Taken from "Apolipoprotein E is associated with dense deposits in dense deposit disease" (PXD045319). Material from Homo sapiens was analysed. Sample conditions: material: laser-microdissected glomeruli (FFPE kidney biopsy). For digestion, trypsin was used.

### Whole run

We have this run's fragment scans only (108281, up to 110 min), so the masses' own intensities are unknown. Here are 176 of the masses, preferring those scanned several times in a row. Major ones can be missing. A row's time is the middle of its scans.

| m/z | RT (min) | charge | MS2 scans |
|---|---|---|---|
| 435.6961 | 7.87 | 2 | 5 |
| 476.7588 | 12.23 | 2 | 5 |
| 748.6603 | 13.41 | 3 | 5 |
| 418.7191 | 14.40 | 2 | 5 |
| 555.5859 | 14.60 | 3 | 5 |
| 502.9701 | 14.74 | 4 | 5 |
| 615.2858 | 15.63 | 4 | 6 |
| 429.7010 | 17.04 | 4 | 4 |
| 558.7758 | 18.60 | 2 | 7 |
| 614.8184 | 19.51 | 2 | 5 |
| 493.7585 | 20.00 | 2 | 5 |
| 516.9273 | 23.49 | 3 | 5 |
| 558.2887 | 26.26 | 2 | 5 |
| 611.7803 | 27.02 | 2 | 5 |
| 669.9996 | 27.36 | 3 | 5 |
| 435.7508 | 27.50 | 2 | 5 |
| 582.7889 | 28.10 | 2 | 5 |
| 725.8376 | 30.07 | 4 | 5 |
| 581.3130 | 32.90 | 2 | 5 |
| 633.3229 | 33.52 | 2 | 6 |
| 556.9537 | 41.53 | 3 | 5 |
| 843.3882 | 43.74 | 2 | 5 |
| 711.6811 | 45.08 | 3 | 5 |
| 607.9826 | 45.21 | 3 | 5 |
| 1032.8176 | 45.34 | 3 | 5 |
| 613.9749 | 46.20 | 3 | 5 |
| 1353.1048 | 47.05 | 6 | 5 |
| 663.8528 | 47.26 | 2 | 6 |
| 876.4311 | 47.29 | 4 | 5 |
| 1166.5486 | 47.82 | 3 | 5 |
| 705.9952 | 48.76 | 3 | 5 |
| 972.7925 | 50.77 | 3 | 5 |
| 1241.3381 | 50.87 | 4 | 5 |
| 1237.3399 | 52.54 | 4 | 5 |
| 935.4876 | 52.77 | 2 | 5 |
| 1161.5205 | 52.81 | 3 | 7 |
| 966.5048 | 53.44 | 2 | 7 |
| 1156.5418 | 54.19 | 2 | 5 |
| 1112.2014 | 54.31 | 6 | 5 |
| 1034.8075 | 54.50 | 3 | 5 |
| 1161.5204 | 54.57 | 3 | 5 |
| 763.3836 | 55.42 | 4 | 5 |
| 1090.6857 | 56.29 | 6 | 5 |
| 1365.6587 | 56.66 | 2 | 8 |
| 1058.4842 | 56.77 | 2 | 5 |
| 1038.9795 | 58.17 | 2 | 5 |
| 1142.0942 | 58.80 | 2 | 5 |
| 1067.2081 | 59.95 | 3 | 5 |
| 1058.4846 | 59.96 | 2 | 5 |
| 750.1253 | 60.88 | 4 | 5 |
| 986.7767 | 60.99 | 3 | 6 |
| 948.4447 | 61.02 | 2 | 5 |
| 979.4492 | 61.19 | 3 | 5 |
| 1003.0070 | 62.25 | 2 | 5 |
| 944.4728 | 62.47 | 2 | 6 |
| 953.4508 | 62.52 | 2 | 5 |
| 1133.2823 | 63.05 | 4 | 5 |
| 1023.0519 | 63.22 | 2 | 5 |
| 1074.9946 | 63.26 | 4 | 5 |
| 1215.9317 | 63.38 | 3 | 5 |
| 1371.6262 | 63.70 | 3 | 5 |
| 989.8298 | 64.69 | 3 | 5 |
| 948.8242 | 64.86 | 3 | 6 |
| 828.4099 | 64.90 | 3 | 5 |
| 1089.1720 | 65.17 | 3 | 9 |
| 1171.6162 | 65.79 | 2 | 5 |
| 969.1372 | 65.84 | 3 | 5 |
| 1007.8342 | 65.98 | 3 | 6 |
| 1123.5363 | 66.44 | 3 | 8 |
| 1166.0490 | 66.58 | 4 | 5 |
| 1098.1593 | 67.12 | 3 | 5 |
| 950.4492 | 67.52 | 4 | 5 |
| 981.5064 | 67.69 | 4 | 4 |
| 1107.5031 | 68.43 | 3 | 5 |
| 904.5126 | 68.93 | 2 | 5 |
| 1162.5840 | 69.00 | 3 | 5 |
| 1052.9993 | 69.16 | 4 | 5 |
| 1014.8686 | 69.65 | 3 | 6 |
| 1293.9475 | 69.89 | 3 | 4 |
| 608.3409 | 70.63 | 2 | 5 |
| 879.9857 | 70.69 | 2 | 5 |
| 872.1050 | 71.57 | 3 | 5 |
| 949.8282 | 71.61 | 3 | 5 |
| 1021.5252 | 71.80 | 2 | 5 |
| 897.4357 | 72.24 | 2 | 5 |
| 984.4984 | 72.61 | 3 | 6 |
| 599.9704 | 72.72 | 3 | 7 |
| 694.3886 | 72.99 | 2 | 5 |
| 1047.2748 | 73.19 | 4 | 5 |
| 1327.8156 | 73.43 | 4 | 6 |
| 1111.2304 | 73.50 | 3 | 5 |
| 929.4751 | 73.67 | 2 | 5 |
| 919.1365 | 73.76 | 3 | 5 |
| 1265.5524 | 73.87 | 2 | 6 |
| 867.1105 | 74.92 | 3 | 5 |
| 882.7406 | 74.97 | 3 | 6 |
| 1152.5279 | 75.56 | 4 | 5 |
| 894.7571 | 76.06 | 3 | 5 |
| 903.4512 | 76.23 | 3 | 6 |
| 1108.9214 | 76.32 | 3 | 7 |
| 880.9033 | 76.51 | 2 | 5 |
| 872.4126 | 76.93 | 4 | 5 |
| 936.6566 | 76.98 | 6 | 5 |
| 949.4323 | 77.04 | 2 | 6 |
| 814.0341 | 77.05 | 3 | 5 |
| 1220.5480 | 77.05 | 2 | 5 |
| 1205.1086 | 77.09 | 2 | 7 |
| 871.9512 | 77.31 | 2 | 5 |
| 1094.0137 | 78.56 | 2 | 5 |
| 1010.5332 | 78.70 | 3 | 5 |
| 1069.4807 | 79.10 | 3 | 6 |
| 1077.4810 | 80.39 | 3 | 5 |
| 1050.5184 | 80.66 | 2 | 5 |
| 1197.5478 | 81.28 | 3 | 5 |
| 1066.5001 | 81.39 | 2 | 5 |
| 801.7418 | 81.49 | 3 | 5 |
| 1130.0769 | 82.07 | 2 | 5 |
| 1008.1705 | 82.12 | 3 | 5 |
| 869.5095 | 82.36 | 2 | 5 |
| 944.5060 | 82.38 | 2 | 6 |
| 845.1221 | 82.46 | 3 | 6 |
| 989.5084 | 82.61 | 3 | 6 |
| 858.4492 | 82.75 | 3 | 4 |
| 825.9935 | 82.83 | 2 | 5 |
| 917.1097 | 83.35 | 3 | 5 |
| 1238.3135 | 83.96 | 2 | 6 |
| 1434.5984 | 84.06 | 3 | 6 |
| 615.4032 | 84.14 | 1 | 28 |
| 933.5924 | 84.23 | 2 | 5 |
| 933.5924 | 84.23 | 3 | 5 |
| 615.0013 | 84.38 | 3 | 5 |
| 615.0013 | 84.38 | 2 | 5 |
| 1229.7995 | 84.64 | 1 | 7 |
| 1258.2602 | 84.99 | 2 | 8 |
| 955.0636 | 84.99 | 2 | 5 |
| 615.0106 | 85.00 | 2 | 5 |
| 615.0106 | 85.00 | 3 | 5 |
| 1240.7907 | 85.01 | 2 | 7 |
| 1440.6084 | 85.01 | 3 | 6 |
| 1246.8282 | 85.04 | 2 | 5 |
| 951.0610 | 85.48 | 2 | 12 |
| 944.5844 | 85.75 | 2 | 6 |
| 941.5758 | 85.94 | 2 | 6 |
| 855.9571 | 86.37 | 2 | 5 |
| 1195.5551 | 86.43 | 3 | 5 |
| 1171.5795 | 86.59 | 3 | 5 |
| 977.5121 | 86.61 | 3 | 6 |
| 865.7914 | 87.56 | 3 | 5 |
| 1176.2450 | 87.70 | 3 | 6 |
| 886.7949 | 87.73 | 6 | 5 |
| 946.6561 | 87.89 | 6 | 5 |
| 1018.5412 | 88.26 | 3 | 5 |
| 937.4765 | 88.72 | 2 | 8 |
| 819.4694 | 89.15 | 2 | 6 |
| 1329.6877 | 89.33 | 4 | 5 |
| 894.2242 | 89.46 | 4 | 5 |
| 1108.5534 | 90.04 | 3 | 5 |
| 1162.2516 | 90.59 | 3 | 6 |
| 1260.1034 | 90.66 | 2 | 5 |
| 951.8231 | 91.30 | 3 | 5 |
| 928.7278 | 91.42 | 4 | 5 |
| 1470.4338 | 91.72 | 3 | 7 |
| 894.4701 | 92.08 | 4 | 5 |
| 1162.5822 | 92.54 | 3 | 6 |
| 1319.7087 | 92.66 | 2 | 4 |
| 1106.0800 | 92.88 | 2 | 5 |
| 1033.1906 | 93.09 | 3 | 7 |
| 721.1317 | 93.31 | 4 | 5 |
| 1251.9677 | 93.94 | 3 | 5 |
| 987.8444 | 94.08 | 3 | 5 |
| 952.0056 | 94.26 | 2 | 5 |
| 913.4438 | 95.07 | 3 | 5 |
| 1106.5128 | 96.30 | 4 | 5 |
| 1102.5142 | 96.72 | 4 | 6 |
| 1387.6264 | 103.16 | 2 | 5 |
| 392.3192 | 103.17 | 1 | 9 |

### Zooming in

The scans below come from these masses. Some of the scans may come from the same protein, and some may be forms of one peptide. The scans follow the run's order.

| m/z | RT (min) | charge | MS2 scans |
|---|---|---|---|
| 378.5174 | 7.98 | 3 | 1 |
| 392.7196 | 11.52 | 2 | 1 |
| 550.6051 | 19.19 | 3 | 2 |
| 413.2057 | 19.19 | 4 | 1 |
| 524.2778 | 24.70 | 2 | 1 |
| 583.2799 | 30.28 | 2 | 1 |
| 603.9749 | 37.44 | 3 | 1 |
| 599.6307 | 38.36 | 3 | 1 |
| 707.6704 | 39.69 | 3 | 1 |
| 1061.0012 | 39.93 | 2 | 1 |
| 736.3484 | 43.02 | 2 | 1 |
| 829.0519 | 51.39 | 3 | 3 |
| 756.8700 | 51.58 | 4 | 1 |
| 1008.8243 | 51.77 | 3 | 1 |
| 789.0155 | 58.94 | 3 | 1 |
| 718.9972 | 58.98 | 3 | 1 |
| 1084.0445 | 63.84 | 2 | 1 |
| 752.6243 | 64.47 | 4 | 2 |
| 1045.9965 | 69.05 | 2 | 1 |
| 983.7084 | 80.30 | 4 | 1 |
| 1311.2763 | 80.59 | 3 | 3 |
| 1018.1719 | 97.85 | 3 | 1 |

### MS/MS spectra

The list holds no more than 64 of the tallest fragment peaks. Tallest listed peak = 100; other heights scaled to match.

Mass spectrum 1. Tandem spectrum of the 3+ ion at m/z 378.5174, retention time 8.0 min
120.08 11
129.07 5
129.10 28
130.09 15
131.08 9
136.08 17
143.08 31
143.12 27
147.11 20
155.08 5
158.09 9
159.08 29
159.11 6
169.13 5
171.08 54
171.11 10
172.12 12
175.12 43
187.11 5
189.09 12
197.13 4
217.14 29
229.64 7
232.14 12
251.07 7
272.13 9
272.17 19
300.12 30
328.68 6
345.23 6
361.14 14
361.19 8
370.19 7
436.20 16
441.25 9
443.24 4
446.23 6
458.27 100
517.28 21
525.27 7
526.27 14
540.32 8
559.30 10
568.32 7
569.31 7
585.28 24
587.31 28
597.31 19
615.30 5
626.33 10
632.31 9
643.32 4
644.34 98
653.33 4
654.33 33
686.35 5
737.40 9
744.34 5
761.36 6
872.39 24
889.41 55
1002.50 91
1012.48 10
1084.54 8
Ranked matches:
- MLQEN(+0.98)REGR (prob. 99%)
From: PDZ and LIM domain protein 2 (PDLIM2, Q96JY6)
Peak annotations:
m/z 175.12: y1
m/z 232.14: y2
m/z 517.28: y4
m/z 632.31: y5
m/z 761.36: y6
m/z 889.41: y7
m/z 1002.50: y8
m/z 158.09: y1-NH3
m/z 872.39: y7-NH3
m/z 436.20: y7-H2O^2
m/z 217.14: a2

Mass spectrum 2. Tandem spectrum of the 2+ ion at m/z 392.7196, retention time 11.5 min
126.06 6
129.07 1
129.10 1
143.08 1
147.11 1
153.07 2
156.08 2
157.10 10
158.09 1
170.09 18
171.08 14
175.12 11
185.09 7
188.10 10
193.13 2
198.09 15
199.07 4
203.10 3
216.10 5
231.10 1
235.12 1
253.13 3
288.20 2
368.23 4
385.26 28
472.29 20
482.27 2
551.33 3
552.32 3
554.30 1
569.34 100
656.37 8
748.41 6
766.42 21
Ranked matches:
- QSPSPLR (prob. 85%)
- QSPSPIR (prob. 15%)
From: PDZ and LIM domain protein 2 (PDLIM2, Q96JY6) (or a close relative)
Peak annotations (first sequence):
m/z 175.12: y1
m/z 288.20: y2
m/z 385.26: y3
m/z 472.29: y4
m/z 569.34: y5
m/z 656.37: y6
m/z 216.10: b2
m/z 158.09: y1-NH3
m/z 368.23: y3-NH3
m/z 551.33: y5-H2O
m/z 552.32: y5-NH3
m/z 198.09: b2-H2O
m/z 199.07: b2-NH3
m/z 188.10: a2
m/z 157.10: internal SP-CO
m/z 185.09: internal SP

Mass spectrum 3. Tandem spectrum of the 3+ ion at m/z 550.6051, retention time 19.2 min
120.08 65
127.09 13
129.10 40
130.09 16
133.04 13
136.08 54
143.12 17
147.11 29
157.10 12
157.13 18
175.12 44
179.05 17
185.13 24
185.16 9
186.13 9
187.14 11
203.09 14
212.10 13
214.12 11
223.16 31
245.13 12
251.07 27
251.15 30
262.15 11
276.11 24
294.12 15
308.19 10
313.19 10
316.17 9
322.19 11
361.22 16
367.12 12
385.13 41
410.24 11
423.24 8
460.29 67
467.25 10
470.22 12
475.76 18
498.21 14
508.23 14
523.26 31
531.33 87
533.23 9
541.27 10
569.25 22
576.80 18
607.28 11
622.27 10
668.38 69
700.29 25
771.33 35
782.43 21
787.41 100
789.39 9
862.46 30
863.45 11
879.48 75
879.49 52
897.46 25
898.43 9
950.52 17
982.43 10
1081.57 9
Ranked matches:
- SC(+57.02)HLAMAPNHAVVSR (prob. 99%)
From: Lactotransferrin (LTF, P02788)
Peak annotations:
m/z 175.12: y1
m/z 262.15: y2
m/z 361.22: y3
m/z 460.29: y4
m/z 531.33: y5
m/z 668.38: y6
m/z 782.43: y7
m/z 879.48: y8
m/z 950.52: y9
m/z 475.76: y9^2
m/z 1081.57: y10
m/z 576.80: y11^2
m/z 385.13: b3
m/z 498.21: b4
m/z 569.25: b5
m/z 700.29: b6
m/z 771.33: b7
m/z 982.43: b9
m/z 245.13: y2-NH3
m/z 862.46: y8-NH3
m/z 467.25: y9-NH3^2
m/z 367.12: b3-H2O
m/z 470.22: a4
m/z 157.13: internal LA-CO
m/z 185.13: internal LA
m/z 203.09: internal AM
m/z 212.10: internal PN
m/z 223.16: internal HL-CO
m/z 251.15: internal HL
m/z 316.17: internal LAM
m/z 322.19: internal HLA
m/z 133.04: immonium C(cam)

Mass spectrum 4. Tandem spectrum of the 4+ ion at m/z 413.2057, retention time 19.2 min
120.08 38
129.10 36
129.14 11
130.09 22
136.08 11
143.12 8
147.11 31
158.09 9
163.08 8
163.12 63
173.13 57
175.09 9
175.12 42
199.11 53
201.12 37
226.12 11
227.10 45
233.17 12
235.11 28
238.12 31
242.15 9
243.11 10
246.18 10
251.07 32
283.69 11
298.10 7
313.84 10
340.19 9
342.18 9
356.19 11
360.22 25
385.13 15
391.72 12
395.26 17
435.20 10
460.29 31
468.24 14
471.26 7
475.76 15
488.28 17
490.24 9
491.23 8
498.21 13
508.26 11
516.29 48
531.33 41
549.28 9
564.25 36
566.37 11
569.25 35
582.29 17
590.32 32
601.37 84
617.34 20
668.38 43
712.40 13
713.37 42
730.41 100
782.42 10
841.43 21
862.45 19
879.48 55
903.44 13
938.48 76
Same neutral mass as scan 3, in a different charge state and at about the same time. Shared peaks include scan 3's b5, y1, y4, y5, y6, y7, y8 and y9^2.
Ranked matches:
- SC(+57.02)HLAMAPNHAVVSR (prob. 99%)
From: Lactotransferrin (LTF, P02788)
Peak annotations:
m/z 175.12: y1
m/z 460.29: y4
m/z 531.33: y5
m/z 668.38: y6
m/z 782.42: y7
m/z 391.72: y7^2
m/z 879.48: y8
m/z 475.76: y9^2
m/z 468.24: y13^3
m/z 385.13: b3
m/z 498.21: b4
m/z 569.25: b5
m/z 158.09: y1-NH3
m/z 862.45: y8-NH3

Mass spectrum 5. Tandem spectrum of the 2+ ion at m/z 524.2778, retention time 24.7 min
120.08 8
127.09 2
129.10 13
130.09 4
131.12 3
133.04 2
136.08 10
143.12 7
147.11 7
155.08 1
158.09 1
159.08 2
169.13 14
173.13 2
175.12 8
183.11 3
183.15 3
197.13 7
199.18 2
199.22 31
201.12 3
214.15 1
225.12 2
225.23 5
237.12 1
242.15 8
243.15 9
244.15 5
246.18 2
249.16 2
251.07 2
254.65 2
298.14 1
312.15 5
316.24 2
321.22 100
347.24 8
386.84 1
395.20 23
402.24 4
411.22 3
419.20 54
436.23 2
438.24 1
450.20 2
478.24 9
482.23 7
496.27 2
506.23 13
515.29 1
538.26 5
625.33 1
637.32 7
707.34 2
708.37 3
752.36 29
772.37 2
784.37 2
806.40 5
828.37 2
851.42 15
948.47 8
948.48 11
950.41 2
Ranked matches:
- VPVDVAYQ(+0.98)R (prob. 98%)
From: Plectin (PLEC, Q15149) (or a close relative)
Peak annotations:
m/z 175.12: y1
m/z 538.26: y4
m/z 637.32: y5
m/z 752.36: y6
m/z 851.42: y7
m/z 948.48: y8
m/z 197.13: b2
m/z 411.22: b4
m/z 158.09: y1-NH3
m/z 450.20: y3-NH3
m/z 169.13: a2
m/z 312.15: internal PVD
m/z 136.08: immonium Y

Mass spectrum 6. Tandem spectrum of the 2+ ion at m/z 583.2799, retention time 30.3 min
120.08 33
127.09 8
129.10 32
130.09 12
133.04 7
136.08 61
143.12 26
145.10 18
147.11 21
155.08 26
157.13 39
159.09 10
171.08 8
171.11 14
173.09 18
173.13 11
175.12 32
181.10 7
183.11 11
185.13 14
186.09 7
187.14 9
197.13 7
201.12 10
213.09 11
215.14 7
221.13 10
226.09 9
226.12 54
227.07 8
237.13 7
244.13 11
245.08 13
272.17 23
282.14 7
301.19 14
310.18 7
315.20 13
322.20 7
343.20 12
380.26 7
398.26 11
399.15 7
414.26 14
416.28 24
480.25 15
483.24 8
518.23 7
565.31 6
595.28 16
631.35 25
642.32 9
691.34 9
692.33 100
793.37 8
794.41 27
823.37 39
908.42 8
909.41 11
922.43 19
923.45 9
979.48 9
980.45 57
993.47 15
Ranked matches:
- ATAVMPDGQ(+0.98)FK (prob. 95%)
From: Peroxiredoxin-1 (PRDX1, Q06830)
Peak annotations:
m/z 147.11: y1
m/z 480.25: y4
m/z 595.28: y5
m/z 692.33: y6
m/z 823.37: y7
m/z 922.43: y8
m/z 993.47: y9
m/z 173.09: b2
m/z 244.13: b3
m/z 343.20: b4
m/z 129.10: y1-H2O
m/z 130.09: y1-NH3
m/z 155.08: b2-H2O
m/z 226.12: b3-H2O
m/z 145.10: a2
m/z 315.20: a4
m/z 399.15: internal PDGQ(+0.98)
m/z 120.08: immonium F

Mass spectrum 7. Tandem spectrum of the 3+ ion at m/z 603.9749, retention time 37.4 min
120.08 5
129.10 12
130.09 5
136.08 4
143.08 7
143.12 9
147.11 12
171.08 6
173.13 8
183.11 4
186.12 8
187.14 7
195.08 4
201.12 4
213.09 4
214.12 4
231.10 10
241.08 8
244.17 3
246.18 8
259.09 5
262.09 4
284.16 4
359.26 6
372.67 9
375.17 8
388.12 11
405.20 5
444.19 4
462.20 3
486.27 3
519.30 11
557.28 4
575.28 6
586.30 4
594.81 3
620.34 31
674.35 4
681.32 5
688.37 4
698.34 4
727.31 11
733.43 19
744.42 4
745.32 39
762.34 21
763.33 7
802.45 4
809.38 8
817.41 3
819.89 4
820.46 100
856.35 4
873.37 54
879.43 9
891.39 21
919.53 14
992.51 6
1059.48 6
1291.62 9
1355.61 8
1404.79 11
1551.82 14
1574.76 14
Ranked matches:
- EEM(+15.99)TK(+14.02)NQVSLTC(+57.02)LVK (prob. 85%)
- something unlisted (prob. 15%)
From: Immunoglobulin heavy constant gamma 4 (IGHG4, P01861) (or a close relative)
Peak annotations:
m/z 147.11: y1
m/z 246.18: y2
m/z 359.26: y3
m/z 519.30: y4
m/z 620.34: y5
m/z 733.43: y6
m/z 820.46: y7
m/z 919.53: y8
m/z 1404.79: y12
m/z 1551.82: y13
m/z 259.09: b2
m/z 763.33: b6
m/z 891.39: b7
m/z 1291.62: b11
m/z 129.10: y1-H2O
m/z 130.09: y1-NH3
m/z 802.45: y7-H2O
m/z 241.08: b2-H2O
m/z 388.12: b3-H2O
m/z 745.32: b6-H2O
m/z 873.37: b7-H2O
m/z 1059.48: b9-H2O
m/z 231.10: a2
m/z 173.13: internal SL-CO
m/z 183.11: internal SL-H2O
m/z 201.12: internal SL
m/z 244.17: internal TK(+14.02)
m/z 262.09: internal TC(+57.02)
m/z 375.17: internal LTC(+57.02)
m/z 462.20: internal SLTC(+57.02)
m/z 486.27: internal TK(+14.02)NQ

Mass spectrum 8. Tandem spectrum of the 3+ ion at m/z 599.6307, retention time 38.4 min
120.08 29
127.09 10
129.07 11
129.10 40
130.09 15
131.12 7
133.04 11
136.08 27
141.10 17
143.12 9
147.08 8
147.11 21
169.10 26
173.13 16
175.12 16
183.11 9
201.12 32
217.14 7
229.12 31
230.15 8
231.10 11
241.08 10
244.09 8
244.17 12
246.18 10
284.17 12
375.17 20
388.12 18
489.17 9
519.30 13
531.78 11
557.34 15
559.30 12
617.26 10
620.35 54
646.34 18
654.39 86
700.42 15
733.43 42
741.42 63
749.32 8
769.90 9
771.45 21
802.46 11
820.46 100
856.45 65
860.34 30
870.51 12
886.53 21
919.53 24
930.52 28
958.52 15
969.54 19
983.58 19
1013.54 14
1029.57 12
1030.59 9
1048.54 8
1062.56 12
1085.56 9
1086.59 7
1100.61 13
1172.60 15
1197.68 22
Compared with scan 7, this peptide measures about 13.03 Da lighter. The peaks in common include scan 7's y1, y2, y4, y5, y6, y7 and y8.
Ranked matches:
- EEM(+15.99)TKNQ(+0.98)VSLTC(+57.02)LVK (prob. 75%)
- EEM(+15.99)TKN(+0.98)QVSLTC(+57.02)LVK (prob. 25%)
From: Immunoglobulin heavy constant gamma 4 (IGHG4, P01861) (or a close relative)
Peak annotations (first sequence):
m/z 147.11: y1
m/z 246.18: y2
m/z 519.30: y4
m/z 620.35: y5
m/z 733.43: y6
m/z 820.46: y7
m/z 919.53: y8
m/z 769.90: y13^2
m/z 749.32: b6
m/z 129.10: y1-H2O
m/z 130.09: y1-NH3
m/z 802.46: y7-H2O
m/z 241.08: b2-H2O
m/z 388.12: b3-H2O
m/z 489.17: b4-H2O
m/z 617.26: b5-H2O
m/z 860.34: b7-H2O
m/z 231.10: a2
m/z 375.17: internal LTC(+57.02)
m/z 133.04: immonium C(cam)

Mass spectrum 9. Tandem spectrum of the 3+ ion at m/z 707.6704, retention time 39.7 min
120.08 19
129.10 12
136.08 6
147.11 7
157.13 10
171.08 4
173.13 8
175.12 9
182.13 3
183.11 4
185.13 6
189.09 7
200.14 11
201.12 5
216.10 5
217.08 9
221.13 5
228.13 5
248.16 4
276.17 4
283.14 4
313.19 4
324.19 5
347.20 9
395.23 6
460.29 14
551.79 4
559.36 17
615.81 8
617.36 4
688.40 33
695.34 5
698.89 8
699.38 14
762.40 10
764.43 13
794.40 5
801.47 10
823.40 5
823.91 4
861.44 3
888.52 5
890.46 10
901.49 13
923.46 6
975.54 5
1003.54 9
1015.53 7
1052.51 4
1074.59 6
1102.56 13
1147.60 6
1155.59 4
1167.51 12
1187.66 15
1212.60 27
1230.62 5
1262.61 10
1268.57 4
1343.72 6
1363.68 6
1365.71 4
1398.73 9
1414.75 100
Ranked matches:
- SQ(+0.98)ATSPGQTN(+0.98)GDSSLEVLATR (prob. 65%)
- SQATSPGQ(+0.98)TN(+0.98)GDSSLEVLATR (prob. 25%)
From: PDZ and LIM domain protein 2 (PDLIM2, Q96JY6)
Peak annotations (first sequence):
m/z 175.12: y1
m/z 276.17: y2
m/z 347.20: y3
m/z 460.29: y4
m/z 559.36: y5
m/z 688.40: y6
m/z 801.47: y7
m/z 888.52: y8
m/z 975.54: y9
m/z 1147.60: y11
m/z 1262.61: y12
m/z 1363.68: y13
m/z 823.40: y16^2
m/z 217.08: b2
m/z 189.09: a2
m/z 283.14: internal PGQ

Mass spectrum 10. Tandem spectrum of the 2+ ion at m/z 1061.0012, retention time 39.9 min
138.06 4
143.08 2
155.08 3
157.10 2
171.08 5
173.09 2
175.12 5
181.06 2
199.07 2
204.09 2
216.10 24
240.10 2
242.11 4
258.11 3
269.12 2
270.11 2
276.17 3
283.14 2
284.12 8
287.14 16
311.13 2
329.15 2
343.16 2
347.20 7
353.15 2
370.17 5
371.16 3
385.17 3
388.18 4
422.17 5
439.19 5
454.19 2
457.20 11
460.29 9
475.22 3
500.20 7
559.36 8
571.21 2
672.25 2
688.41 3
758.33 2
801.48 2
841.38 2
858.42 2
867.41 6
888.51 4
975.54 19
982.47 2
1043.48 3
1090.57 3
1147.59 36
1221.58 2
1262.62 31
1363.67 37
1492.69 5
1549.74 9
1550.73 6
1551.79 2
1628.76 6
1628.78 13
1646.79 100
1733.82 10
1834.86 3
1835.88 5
Ranked matches:
- SQATSPGQ(+0.98)TN(+0.98)GDSSLEVLATR (prob. 99%)
From: PDZ and LIM domain protein 2 (PDLIM2, Q96JY6)
Peak annotations:
m/z 175.12: y1
m/z 276.17: y2
m/z 347.20: y3
m/z 460.29: y4
m/z 559.36: y5
m/z 688.41: y6
m/z 801.48: y7
m/z 888.51: y8
m/z 975.54: y9
m/z 1090.57: y10
m/z 1147.59: y11
m/z 1262.62: y12
m/z 1363.67: y13
m/z 1492.69: y14
m/z 1549.74: y15
m/z 1646.79: y16
m/z 1733.82: y17
m/z 867.41: y17^2
m/z 1834.86: y18
m/z 216.10: b2
m/z 287.14: b3
m/z 388.18: b4
m/z 475.22: b5
m/z 758.33: b8
m/z 1628.78: y16-H2O
m/z 858.42: y17-H2O^2
m/z 199.07: b2-NH3
m/z 269.12: b3-H2O
m/z 270.11: b3-NH3
m/z 370.17: b4-H2O
m/z 371.16: b4-NH3
m/z 457.20: b5-H2O
m/z 841.38: b9-H2O
m/z 155.08: internal PG
m/z 173.09: internal AT
m/z 242.11: internal SPG
m/z 284.12: internal PGQ(+0.98)
m/z 343.16: internal TSPG
m/z 385.17: internal PGQ(+0.98)T
m/z 500.20: internal PGQ(+0.98)TN(+0.98)

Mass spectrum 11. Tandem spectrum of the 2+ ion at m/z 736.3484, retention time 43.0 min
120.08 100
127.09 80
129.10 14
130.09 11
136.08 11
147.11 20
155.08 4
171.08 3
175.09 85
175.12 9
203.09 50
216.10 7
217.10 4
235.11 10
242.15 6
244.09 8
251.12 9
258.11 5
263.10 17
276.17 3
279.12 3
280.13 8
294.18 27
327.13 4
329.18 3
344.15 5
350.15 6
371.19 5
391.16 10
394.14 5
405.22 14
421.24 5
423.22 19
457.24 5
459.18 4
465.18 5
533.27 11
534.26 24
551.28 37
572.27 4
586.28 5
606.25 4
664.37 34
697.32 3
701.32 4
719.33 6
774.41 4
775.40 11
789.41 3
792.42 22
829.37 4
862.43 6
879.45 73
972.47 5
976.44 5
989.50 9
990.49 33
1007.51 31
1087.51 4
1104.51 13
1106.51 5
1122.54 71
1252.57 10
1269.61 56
Ranked matches:
- AMFDQSQIQEFK (prob. 99%)
From: Myosin regulatory light polypeptide 9 (MYL9, P24844) (or a close relative)
Peak annotations:
m/z 147.11: y1
m/z 294.18: y2
m/z 423.22: y3
m/z 551.28: y4
m/z 664.37: y5
m/z 792.42: y6
m/z 879.45: y7
m/z 1007.51: y8
m/z 1122.54: y9
m/z 1269.61: y10
m/z 203.09: b2
m/z 350.15: b3
m/z 465.18: b4
m/z 129.10: y1-H2O
m/z 130.09: y1-NH3
m/z 276.17: y2-H2O
m/z 405.22: y3-H2O
m/z 533.27: y4-H2O
m/z 534.26: y4-NH3
m/z 774.41: y6-H2O
m/z 775.40: y6-NH3
m/z 862.43: y7-NH3
m/z 989.50: y8-H2O
m/z 990.49: y8-NH3
m/z 1252.57: y10-NH3
m/z 175.09: a2
m/z 216.10: internal QS
m/z 235.11: internal FD-CO
m/z 242.15: internal QI
m/z 244.09: internal DQ
m/z 251.12: internal MF-CO
m/z 258.11: internal QE
m/z 263.10: internal FD
m/z 279.12: internal MF
m/z 329.18: internal SQI
m/z 344.15: internal QSQ
m/z 371.19: internal IQE
m/z 391.16: internal FDQ
m/z 394.14: internal MFD
m/z 457.24: internal QSQI
m/z 459.18: internal DQSQ
m/z 120.08: immonium F

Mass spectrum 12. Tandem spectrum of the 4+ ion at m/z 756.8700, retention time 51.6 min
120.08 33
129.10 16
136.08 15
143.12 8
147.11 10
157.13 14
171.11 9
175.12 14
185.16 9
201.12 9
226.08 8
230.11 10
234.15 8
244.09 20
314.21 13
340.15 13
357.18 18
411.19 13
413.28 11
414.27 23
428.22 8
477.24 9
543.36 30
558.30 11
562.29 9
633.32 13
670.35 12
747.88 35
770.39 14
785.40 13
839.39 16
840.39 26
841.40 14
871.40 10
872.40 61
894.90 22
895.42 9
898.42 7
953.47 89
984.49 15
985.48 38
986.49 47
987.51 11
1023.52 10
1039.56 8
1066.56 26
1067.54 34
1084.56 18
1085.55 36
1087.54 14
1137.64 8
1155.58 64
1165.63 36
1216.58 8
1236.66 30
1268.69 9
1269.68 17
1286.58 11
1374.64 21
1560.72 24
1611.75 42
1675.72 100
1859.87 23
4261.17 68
Ranked matches:
- DADLRPGDIIVAIN(+0.98)GESAEGM(+15.99)LHAEAQSK (prob. 95%)
From: PDZ and LIM domain protein 2 (PDLIM2, Q96JY6)
Peak annotations:
m/z 147.11: y1
m/z 234.15: y2
m/z 562.29: y5
m/z 633.32: y6
m/z 770.39: y7
m/z 1087.54: y10
m/z 1216.58: y11
m/z 1374.64: y13
m/z 1560.72: y15
m/z 1675.72: y16
m/z 894.90: y17^2
m/z 1859.87: y18
m/z 840.39: b8
m/z 953.47: b9
m/z 477.24: b9^2
m/z 1066.56: b10
m/z 1165.63: b11
m/z 1236.66: b12
m/z 129.10: y1-H2O
m/z 1137.64: a11
m/z 357.18: internal AIN(+0.98)G

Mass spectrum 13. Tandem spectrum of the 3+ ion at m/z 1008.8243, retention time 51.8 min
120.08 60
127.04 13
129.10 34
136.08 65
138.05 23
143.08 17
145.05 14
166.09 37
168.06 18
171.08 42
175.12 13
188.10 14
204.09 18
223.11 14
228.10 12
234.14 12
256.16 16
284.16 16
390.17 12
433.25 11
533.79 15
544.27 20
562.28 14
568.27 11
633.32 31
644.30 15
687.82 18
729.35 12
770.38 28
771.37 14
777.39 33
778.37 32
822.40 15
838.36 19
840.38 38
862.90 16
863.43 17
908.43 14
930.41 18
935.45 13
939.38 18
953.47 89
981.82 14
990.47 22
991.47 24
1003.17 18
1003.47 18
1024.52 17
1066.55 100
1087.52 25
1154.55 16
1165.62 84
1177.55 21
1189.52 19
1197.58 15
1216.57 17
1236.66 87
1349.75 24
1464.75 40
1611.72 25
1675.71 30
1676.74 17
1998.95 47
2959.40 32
Same neutral mass as scan 12, at another charge and at about the same time. Recurring here: that scan's b12, y2, y5, y6, y7, y10, y11 and y16.
Ranked matches:
- DADLRPGDIIVAIN(+0.98)GESAEGM(+15.99)LHAEAQSK (prob. 95%)
From: PDZ and LIM domain protein 2 (PDLIM2, Q96JY6)
Peak annotations:
m/z 234.14: y2
m/z 433.25: y4
m/z 562.28: y5
m/z 633.32: y6
m/z 770.38: y7
m/z 1087.52: y10
m/z 544.27: y10^2
m/z 1216.57: y11
m/z 644.30: y12^2
m/z 687.82: y13^2
m/z 1675.71: y16
m/z 838.36: y16^2
m/z 930.41: y18^2
m/z 840.38: b8
m/z 953.47: b9
m/z 1066.55: b10
m/z 533.79: b10^2
m/z 1165.62: b11
m/z 1236.66: b12
m/z 1349.75: b13
m/z 1464.75: b14
m/z 129.10: y1-H2O
m/z 1611.72: y16-CH4SO
m/z 935.45: b9-H2O
m/z 1003.17: precursor-NH3^3

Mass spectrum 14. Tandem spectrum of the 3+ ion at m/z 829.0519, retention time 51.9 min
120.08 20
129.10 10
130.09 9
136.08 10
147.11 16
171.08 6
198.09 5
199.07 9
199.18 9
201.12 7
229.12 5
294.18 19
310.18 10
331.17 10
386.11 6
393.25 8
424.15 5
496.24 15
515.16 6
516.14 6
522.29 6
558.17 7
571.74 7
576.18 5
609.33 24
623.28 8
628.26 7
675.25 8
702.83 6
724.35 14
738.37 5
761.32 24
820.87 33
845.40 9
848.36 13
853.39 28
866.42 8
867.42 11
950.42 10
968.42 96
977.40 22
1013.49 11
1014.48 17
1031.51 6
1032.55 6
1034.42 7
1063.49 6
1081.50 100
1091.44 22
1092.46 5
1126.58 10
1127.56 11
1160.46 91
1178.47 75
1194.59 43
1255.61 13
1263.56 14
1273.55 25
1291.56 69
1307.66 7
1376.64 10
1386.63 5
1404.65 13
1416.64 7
Ranked matches:
- SSRPSMDSEGGSLLLDEDSEVFK (prob. 99%)
From: PDZ and LIM domain protein 2 (PDLIM2, Q96JY6)
Peak annotations:
m/z 147.11: y1
m/z 294.18: y2
m/z 393.25: y3
m/z 522.29: y4
m/z 609.33: y5
m/z 724.35: y6
m/z 853.39: y7
m/z 968.42: y8
m/z 1081.50: y9
m/z 1194.59: y10
m/z 1307.66: y11
m/z 331.17: b3
m/z 761.32: b7
m/z 848.36: b8
m/z 977.40: b9
m/z 1034.42: b10
m/z 1091.44: b11
m/z 1178.47: b12
m/z 1291.56: b13
m/z 1404.65: b14
m/z 702.83: b14^2
m/z 129.10: y1-H2O
m/z 130.09: y1-NH3
m/z 950.42: y8-H2O
m/z 1063.49: y9-H2O
m/z 1160.46: b12-H2O
m/z 1273.55: b13-H2O
m/z 1386.63: b14-H2O
m/z 1263.56: a13
m/z 1376.64: a14
m/z 201.12: internal SL
m/z 229.12: internal LD
m/z 120.08: immonium F

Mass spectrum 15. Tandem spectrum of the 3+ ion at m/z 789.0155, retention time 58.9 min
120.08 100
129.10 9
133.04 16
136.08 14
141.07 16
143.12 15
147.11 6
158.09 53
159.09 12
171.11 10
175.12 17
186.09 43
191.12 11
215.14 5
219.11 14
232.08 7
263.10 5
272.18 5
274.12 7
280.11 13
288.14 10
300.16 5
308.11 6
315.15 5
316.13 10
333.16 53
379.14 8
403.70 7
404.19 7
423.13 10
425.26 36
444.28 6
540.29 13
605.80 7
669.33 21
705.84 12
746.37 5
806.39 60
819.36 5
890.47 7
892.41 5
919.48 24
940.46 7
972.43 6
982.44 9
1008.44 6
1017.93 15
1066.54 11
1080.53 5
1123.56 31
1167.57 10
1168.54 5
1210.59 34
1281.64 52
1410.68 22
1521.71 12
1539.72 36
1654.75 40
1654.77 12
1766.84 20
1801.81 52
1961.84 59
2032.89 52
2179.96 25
Ranked matches:
- NAFAC(+57.02)FDEEASGFIHEDHLR (prob. 99%)
From: Myosin regulatory light polypeptide 9 (MYL9, P24844)
Peak annotations:
m/z 175.12: y1
m/z 425.26: y3
m/z 540.29: y4
m/z 669.33: y5
m/z 806.39: y6
m/z 403.70: y6^2
m/z 919.48: y7
m/z 1066.54: y8
m/z 1123.56: y9
m/z 1210.59: y10
m/z 605.80: y10^2
m/z 1281.64: y11
m/z 1410.68: y12
m/z 705.84: y12^2
m/z 1539.72: y13
m/z 1654.75: y14
m/z 1801.81: y15
m/z 1961.84: y16
m/z 2032.89: y17
m/z 2179.96: y18
m/z 186.09: b2
m/z 333.16: b3
m/z 404.19: b4
m/z 1521.71: y13-H2O
m/z 819.36: y14-NH3^2
m/z 892.41: y15-H2O^2
m/z 972.43: y16-H2O^2
m/z 1008.44: y17-NH3^2
m/z 315.15: b3-H2O
m/z 316.13: b3-NH3
m/z 158.09: a2
m/z 191.12: internal AF-CO
m/z 219.11: internal AF
m/z 232.08: internal AC(+57.02)
m/z 263.10: internal FD
m/z 280.11: internal C(+57.02)F-CO
m/z 308.11: internal C(+57.02)F
m/z 379.14: internal FAC(+57.02)
m/z 423.13: internal C(+57.02)FD
m/z 120.08: immonium F
m/z 133.04: immonium C(cam)

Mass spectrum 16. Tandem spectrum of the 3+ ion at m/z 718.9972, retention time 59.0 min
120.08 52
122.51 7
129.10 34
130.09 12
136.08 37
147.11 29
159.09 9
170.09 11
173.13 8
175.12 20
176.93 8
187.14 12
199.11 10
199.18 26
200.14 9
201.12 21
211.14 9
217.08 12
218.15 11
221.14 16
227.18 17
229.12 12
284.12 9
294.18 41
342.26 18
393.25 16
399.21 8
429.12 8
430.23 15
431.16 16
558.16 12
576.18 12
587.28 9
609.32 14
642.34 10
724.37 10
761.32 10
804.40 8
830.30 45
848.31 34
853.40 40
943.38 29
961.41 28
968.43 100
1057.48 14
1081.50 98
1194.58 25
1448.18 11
Compared with scan 14, this peptide measures about 330.16 Da lighter. The peaks in common include that scan's y1, y2, y3, y5, y7, y8, y9 and y10. Shifted by that mass: scan 14's b7 to 431.16 (b4 here), b12 to 848.31 (b9 here), b13 to 961.41 (b10 here).
Ranked matches:
- PSMDSEGGSLLLDEDSEVFK (prob. 99%)
From: PDZ and LIM domain protein 2 (PDLIM2, Q96JY6)
Peak annotations:
m/z 147.11: y1
m/z 294.18: y2
m/z 393.25: y3
m/z 609.32: y5
m/z 853.40: y7
m/z 968.43: y8
m/z 1081.50: y9
m/z 1194.58: y10
m/z 431.16: b4
m/z 848.31: b9
m/z 961.41: b10
m/z 129.10: y1-H2O
m/z 130.09: y1-NH3
m/z 830.30: b9-H2O
m/z 943.38: b10-H2O
m/z 173.13: internal SL-CO
m/z 199.18: internal LL-CO
m/z 201.12: internal SL
m/z 217.08: internal SE
m/z 227.18: internal LL
m/z 229.12: internal LD
m/z 120.08: immonium F

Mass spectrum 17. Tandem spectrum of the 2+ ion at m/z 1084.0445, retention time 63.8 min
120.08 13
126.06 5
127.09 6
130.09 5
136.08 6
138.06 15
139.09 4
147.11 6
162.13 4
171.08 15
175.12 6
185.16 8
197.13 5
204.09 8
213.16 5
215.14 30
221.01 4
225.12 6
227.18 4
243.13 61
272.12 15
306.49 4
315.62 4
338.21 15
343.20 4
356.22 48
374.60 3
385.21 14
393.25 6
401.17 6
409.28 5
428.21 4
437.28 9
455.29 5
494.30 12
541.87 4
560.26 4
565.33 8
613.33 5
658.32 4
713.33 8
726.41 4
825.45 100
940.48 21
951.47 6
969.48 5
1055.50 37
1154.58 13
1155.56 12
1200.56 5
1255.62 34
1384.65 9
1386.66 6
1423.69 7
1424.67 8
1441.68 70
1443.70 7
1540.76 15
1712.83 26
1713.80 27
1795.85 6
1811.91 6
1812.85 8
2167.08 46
Ranked matches:
- EILVGDVGQ(+0.98)TVDDPYATFVK (prob. 99%)
From: Cofilin-1 (CFL1, P23528)
Peak annotations:
m/z 147.11: y1
m/z 393.25: y3
m/z 494.30: y4
m/z 565.33: y5
m/z 825.45: y7
m/z 940.48: y8
m/z 1055.50: y9
m/z 1154.58: y10
m/z 1255.62: y11
m/z 1384.65: y12
m/z 1441.68: y13
m/z 1540.76: y14
m/z 1712.83: y16
m/z 243.13: b2
m/z 356.22: b3
m/z 455.29: b4
m/z 726.41: b7
m/z 130.09: y1-NH3
m/z 1423.69: y13-H2O
m/z 1424.67: y13-NH3
m/z 225.12: b2-H2O
m/z 338.21: b3-H2O
m/z 437.28: b4-H2O
m/z 215.14: a2
m/z 2167.08: precursor
m/z 185.16: internal LV-CO
m/z 213.16: internal LV
m/z 227.18: internal IL
m/z 272.12: internal VGD
m/z 385.21: internal LVGD
m/z 401.17: internal DVGQ(+0.98)
m/z 120.08: immonium F
m/z 136.08: immonium Y

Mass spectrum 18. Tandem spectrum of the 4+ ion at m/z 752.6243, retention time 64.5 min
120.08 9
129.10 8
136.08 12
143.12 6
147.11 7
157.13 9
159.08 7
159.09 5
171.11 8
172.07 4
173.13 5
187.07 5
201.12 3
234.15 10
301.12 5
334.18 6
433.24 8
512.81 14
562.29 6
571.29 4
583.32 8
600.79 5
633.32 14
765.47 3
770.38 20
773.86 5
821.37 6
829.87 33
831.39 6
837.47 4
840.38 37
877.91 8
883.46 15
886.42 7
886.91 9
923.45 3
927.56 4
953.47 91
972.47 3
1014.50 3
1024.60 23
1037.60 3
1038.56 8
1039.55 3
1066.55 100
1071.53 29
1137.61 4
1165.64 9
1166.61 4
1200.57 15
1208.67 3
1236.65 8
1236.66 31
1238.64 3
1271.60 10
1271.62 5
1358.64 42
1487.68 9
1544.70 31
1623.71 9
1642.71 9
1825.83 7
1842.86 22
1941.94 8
Compared with scan 12, the neutral mass is about 16.98 Da lighter. The peaks in common include scan 12's b9, b10, b12, y1, y2, y5, y6 and y7. Moved by the same mass, divided by the ion's charge: scan 12's y17^2 to 886.42, y18 to 1842.86.
Ranked matches:
- DADLRPGDIIVAINGESAEGMLHAEAQSK (prob. 99%)
From: PDZ and LIM domain protein 2 (PDLIM2, Q96JY6)
Peak annotations:
m/z 147.11: y1
m/z 234.15: y2
m/z 433.24: y4
m/z 562.29: y5
m/z 633.32: y6
m/z 770.38: y7
m/z 883.46: y8
m/z 1014.50: y9
m/z 1071.53: y10
m/z 1200.57: y11
m/z 600.79: y11^2
m/z 1271.60: y12
m/z 1358.64: y13
m/z 1487.68: y14
m/z 1544.70: y15
m/z 829.87: y16^2
m/z 886.42: y17^2
m/z 1842.86: y18
m/z 1941.94: y19
m/z 187.07: b2
m/z 571.29: b5
m/z 840.38: b8
m/z 953.47: b9
m/z 1066.55: b10
m/z 583.32: b11^2
m/z 1236.66: b12
m/z 129.10: y1-H2O
m/z 821.37: y16-NH3^2
m/z 877.91: y17-NH3^2
m/z 1825.83: y18-NH3
m/z 159.08: a2
m/z 1038.56: a10
m/z 1208.67: a12
m/z 143.12: internal VA-CO
m/z 171.11: internal VA
m/z 172.07: internal NG
m/z 301.12: internal NGE
m/z 886.91: y17^2+i

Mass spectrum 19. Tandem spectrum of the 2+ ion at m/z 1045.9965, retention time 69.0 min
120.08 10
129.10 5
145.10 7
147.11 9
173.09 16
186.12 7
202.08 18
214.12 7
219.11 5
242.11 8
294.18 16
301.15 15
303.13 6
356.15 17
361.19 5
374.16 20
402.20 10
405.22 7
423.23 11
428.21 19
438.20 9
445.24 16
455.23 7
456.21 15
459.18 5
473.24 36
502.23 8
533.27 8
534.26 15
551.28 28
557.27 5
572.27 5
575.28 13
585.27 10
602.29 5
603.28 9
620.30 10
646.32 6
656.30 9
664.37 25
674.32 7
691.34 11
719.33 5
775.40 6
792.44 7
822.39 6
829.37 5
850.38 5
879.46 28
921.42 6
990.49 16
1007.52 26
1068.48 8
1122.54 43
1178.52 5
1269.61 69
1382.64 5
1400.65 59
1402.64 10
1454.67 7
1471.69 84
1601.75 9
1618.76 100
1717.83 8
Relative to scan 11, this peptide measures about 619.30 Da heavier. Recurring here: scan 11's y2, y3, y4, y5, y7, y8, y9 and y10. Shifted by that mass: that scan's b2 to 822.39 (b8 here).
Ranked matches:
- ATSNVFAMFDQSQIQEFK (prob. 99%)
From: Myosin regulatory light polypeptide 9 (MYL9, P24844) (or a close relative)
Peak annotations:
m/z 147.11: y1
m/z 294.18: y2
m/z 423.23: y3
m/z 551.28: y4
m/z 664.37: y5
m/z 879.46: y7
m/z 1007.52: y8
m/z 1122.54: y9
m/z 1269.61: y10
m/z 1400.65: y11
m/z 1471.69: y12
m/z 1618.76: y13
m/z 1717.83: y14
m/z 173.09: b2
m/z 374.16: b4
m/z 473.24: b5
m/z 620.30: b6
m/z 691.34: b7
m/z 822.39: b8
m/z 129.10: y1-H2O
m/z 533.27: y4-H2O
m/z 534.26: y4-NH3
m/z 775.40: y6-NH3
m/z 990.49: y8-NH3
m/z 1382.64: y11-H2O
m/z 1454.67: y12-NH3
m/z 242.11: b3-H2O
m/z 356.15: b4-H2O
m/z 455.23: b5-H2O
m/z 456.21: b5-NH3
m/z 602.29: b6-H2O
m/z 603.28: b6-NH3
m/z 145.10: a2
m/z 445.24: a5
m/z 186.12: internal NV-CO
m/z 202.08: internal SN
m/z 214.12: internal NV
m/z 219.11: internal FA
m/z 301.15: internal SNV
m/z 303.13: internal TSN
m/z 361.19: internal NVF
m/z 402.20: internal TSNV
m/z 459.18: internal DQSQ
m/z 120.08: immonium F

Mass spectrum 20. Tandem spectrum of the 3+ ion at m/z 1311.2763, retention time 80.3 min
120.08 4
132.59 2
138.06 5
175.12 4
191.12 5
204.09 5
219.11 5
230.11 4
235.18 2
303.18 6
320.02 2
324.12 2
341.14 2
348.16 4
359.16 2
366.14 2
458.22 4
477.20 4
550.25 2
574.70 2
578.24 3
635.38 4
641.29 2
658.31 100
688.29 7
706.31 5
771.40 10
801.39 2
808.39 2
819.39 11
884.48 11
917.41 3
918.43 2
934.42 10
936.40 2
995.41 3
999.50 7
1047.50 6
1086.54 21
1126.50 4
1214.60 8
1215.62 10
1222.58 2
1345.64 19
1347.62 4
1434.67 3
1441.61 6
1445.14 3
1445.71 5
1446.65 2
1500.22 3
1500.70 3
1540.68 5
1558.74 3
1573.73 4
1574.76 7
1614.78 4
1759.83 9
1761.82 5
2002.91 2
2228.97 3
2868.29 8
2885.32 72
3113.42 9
Ranked matches:
- AFEETQIDIPGGGSHGGSTMSLWEVMQSDLIPEEQR (prob. 99%)
From: Plectin (PLEC, Q15149)
Peak annotations:
m/z 175.12: y1
m/z 303.18: y2
m/z 658.31: y5
m/z 771.40: y6
m/z 884.48: y7
m/z 999.50: y8
m/z 1086.54: y9
m/z 1214.60: y10
m/z 1345.64: y11
m/z 1573.73: y13
m/z 1759.83: y14
m/z 2885.32: y27
m/z 3113.42: y29
m/z 219.11: b2
m/z 348.16: b3
m/z 477.20: b4
m/z 578.24: b5
m/z 706.31: b6
m/z 819.39: b7
m/z 934.42: b8
m/z 1047.50: b9
m/z 641.29: y5-NH3
m/z 2868.29: y27-NH3
m/z 1434.67: y27-NH3^2
m/z 688.29: b6-H2O
m/z 801.39: b7-H2O
m/z 917.41: b8-NH3
m/z 191.12: a2
m/z 550.25: a5
m/z 230.11: internal TQ
m/z 458.22: internal TQID
m/z 120.08: immonium F

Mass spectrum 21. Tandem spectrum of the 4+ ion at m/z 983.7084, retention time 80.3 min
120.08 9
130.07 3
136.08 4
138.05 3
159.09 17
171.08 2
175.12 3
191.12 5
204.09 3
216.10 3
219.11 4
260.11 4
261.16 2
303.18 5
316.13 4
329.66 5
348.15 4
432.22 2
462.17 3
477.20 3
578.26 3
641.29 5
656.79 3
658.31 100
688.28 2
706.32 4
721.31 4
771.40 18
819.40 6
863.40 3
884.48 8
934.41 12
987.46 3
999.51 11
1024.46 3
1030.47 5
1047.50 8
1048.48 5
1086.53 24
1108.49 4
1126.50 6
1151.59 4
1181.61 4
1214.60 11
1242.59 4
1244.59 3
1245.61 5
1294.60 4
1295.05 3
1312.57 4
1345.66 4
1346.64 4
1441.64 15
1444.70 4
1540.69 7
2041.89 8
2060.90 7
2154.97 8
The same neutral mass as scan 20, at another charge and at about the same time. Recurring here: scan 20's y2, y5, y6, y7, y8, y9, y10 and y11.
Ranked matches:
- AFEETQIDIPGGGSHGGSTMSLWEVMQSDLIPEEQR (prob. 99%)
From: Plectin (PLEC, Q15149)
Peak annotations:
m/z 175.12: y1
m/z 303.18: y2
m/z 432.22: y3
m/z 658.31: y5
m/z 329.66: y5^2
m/z 771.40: y6
m/z 884.48: y7
m/z 999.51: y8
m/z 1086.53: y9
m/z 1214.60: y10
m/z 1345.66: y11
m/z 1444.70: y12
m/z 219.11: b2
m/z 348.15: b3
m/z 477.20: b4
m/z 706.32: b6
m/z 819.40: b7
m/z 934.41: b8
m/z 1047.50: b9
m/z 1030.47: b21^2
m/z 641.29: y5-NH3
m/z 688.28: b6-H2O
m/z 2041.89: b21-H2O
m/z 2154.97: b22-H2O
m/z 191.12: a2
m/z 216.10: internal QS
m/z 260.11: internal MQ
m/z 316.13: internal WE
m/z 462.17: internal MQSD
m/z 120.08: immonium F
m/z 159.09: immonium W

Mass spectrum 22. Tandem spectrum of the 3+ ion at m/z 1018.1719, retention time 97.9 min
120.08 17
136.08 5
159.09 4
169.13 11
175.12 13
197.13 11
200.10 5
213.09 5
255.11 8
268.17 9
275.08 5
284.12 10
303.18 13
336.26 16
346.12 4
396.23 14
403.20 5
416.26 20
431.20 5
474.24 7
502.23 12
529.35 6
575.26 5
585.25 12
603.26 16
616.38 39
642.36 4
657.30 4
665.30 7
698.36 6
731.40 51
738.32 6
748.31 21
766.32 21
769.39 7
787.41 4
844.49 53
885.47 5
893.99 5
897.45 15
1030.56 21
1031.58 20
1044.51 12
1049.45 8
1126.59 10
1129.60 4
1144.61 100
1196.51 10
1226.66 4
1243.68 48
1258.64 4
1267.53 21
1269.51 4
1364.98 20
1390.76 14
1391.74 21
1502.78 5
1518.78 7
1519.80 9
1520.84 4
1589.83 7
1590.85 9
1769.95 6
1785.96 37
Ranked matches:
- GGC(+57.02)ASGLYPDAFAPVAQFVNWIDSIIQR (prob. 99%)
From: Neutrophil elastase (ELANE, P08246)
Peak annotations:
m/z 175.12: y1
m/z 303.18: y2
m/z 416.26: y3
m/z 529.35: y4
m/z 616.38: y5
m/z 731.40: y6
m/z 844.49: y7
m/z 1030.56: y8
m/z 1144.61: y9
m/z 1243.68: y10
m/z 1390.76: y11
m/z 1518.78: y12
m/z 1589.83: y13
m/z 1785.96: y15
m/z 275.08: b3
m/z 346.12: b4
m/z 603.26: b7
m/z 766.32: b8
m/z 1049.45: b11
m/z 1196.51: b12
m/z 1267.53: b13
m/z 1126.59: y9-H2O
m/z 1226.66: y10-NH3
m/z 585.25: b7-H2O
m/z 748.31: b8-H2O
m/z 575.26: a7
m/z 738.32: a8
m/z 169.13: internal PV-CO
m/z 197.13: internal PV
m/z 200.10: internal AQ
m/z 213.09: internal PD
m/z 268.17: internal APV
m/z 284.12: internal PDA
m/z 396.23: internal PVAQ
m/z 431.20: internal PDAF
m/z 502.23: internal WIDS
m/z 642.36: internal PVAQFV
m/z 120.08: immonium F
m/z 136.08: immonium Y
m/z 159.09: immonium W

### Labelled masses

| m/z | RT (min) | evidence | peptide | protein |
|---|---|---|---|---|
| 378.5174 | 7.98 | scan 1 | MLQEN(+0.98)REGR | PDLIM2 |
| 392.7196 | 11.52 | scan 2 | QSPSPLR | PDLIM2 (or a close relative) |
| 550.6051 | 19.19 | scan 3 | SC(+57.02)HLAMAPNHAVVSR | LTF |
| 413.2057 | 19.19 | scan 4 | SC(+57.02)HLAMAPNHAVVSR | LTF |
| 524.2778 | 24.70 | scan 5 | VPVDVAYQ(+0.98)R | PLEC (or a close relative) |
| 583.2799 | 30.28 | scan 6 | ATAVMPDGQ(+0.98)FK | PRDX1 |
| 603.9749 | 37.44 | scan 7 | EEM(+15.99)TK(+14.02)NQVSLTC(+57.02)LVK | IGHG4 (or a close relative) |
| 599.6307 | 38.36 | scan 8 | EEM(+15.99)TKNQ(+0.98)VSLTC(+57.02)LVK (site uncertain) | IGHG4 (or a close relative) |
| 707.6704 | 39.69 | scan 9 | SQ(+0.98)ATSPGQTN(+0.98)GDSSLEVLATR (site uncertain) | PDLIM2 |
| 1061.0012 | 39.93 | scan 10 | SQATSPGQ(+0.98)TN(+0.98)GDSSLEVLATR | PDLIM2 |
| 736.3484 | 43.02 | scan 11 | AMFDQSQIQEFK | MYL9 (or a close relative) |
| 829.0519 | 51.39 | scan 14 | SSRPSMDSEGGSLLLDEDSEVFK | PDLIM2 |
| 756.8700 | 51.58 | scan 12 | DADLRPGDIIVAIN(+0.98)GESAEGM(+15.99)LHAEAQSK | PDLIM2 |
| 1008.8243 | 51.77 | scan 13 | DADLRPGDIIVAIN(+0.98)GESAEGM(+15.99)LHAEAQSK | PDLIM2 |
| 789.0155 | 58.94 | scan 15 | NAFAC(+57.02)FDEEASGFIHEDHLR | MYL9 |
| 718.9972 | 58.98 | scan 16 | PSMDSEGGSLLLDEDSEVFK | PDLIM2 |
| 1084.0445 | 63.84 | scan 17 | EILVGDVGQ(+0.98)TVDDPYATFVK | CFL1 |
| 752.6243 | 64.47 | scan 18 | DADLRPGDIIVAINGESAEGMLHAEAQSK | PDLIM2 |
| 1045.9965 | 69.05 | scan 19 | ATSNVFAMFDQSQIQEFK | MYL9 (or a close relative) |
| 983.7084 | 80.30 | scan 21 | AFEETQIDIPGGGSHGGSTMSLWEVMQSDLIPEEQR | PLEC |
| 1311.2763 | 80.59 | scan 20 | AFEETQIDIPGGGSHGGSTMSLWEVMQSDLIPEEQR | PLEC |
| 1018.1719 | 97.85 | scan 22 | GGC(+57.02)ASGLYPDAFAPVAQFVNWIDSIIQR | ELANE |

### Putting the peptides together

- Scans 1, 2, 9, 10, 12, 13, 14, 16 and 18: 6 peptides of PDZ and LIM domain protein 2 (PDLIM2, Q96JY6). These scans cover residues 40-68, 71-77, 83-103 and 202-233 of its 352 residues. 1 of the peptides could also come from a close relative.
- Scans 5, 20 and 21: 2 peptides of Plectin (PLEC, Q15149). These scans cover residues 3620-3628 and 3703-3738 of its 4684 residues. 1 of the peptides could also come from a close relative.
- Scans 11, 15 and 19: 3 peptides of Myosin regulatory light polypeptide 9 (MYL9, P24844). These scans cover residues 18-35 and 105-124 of its 172 residues. 2 of the peptides could also come from a close relative.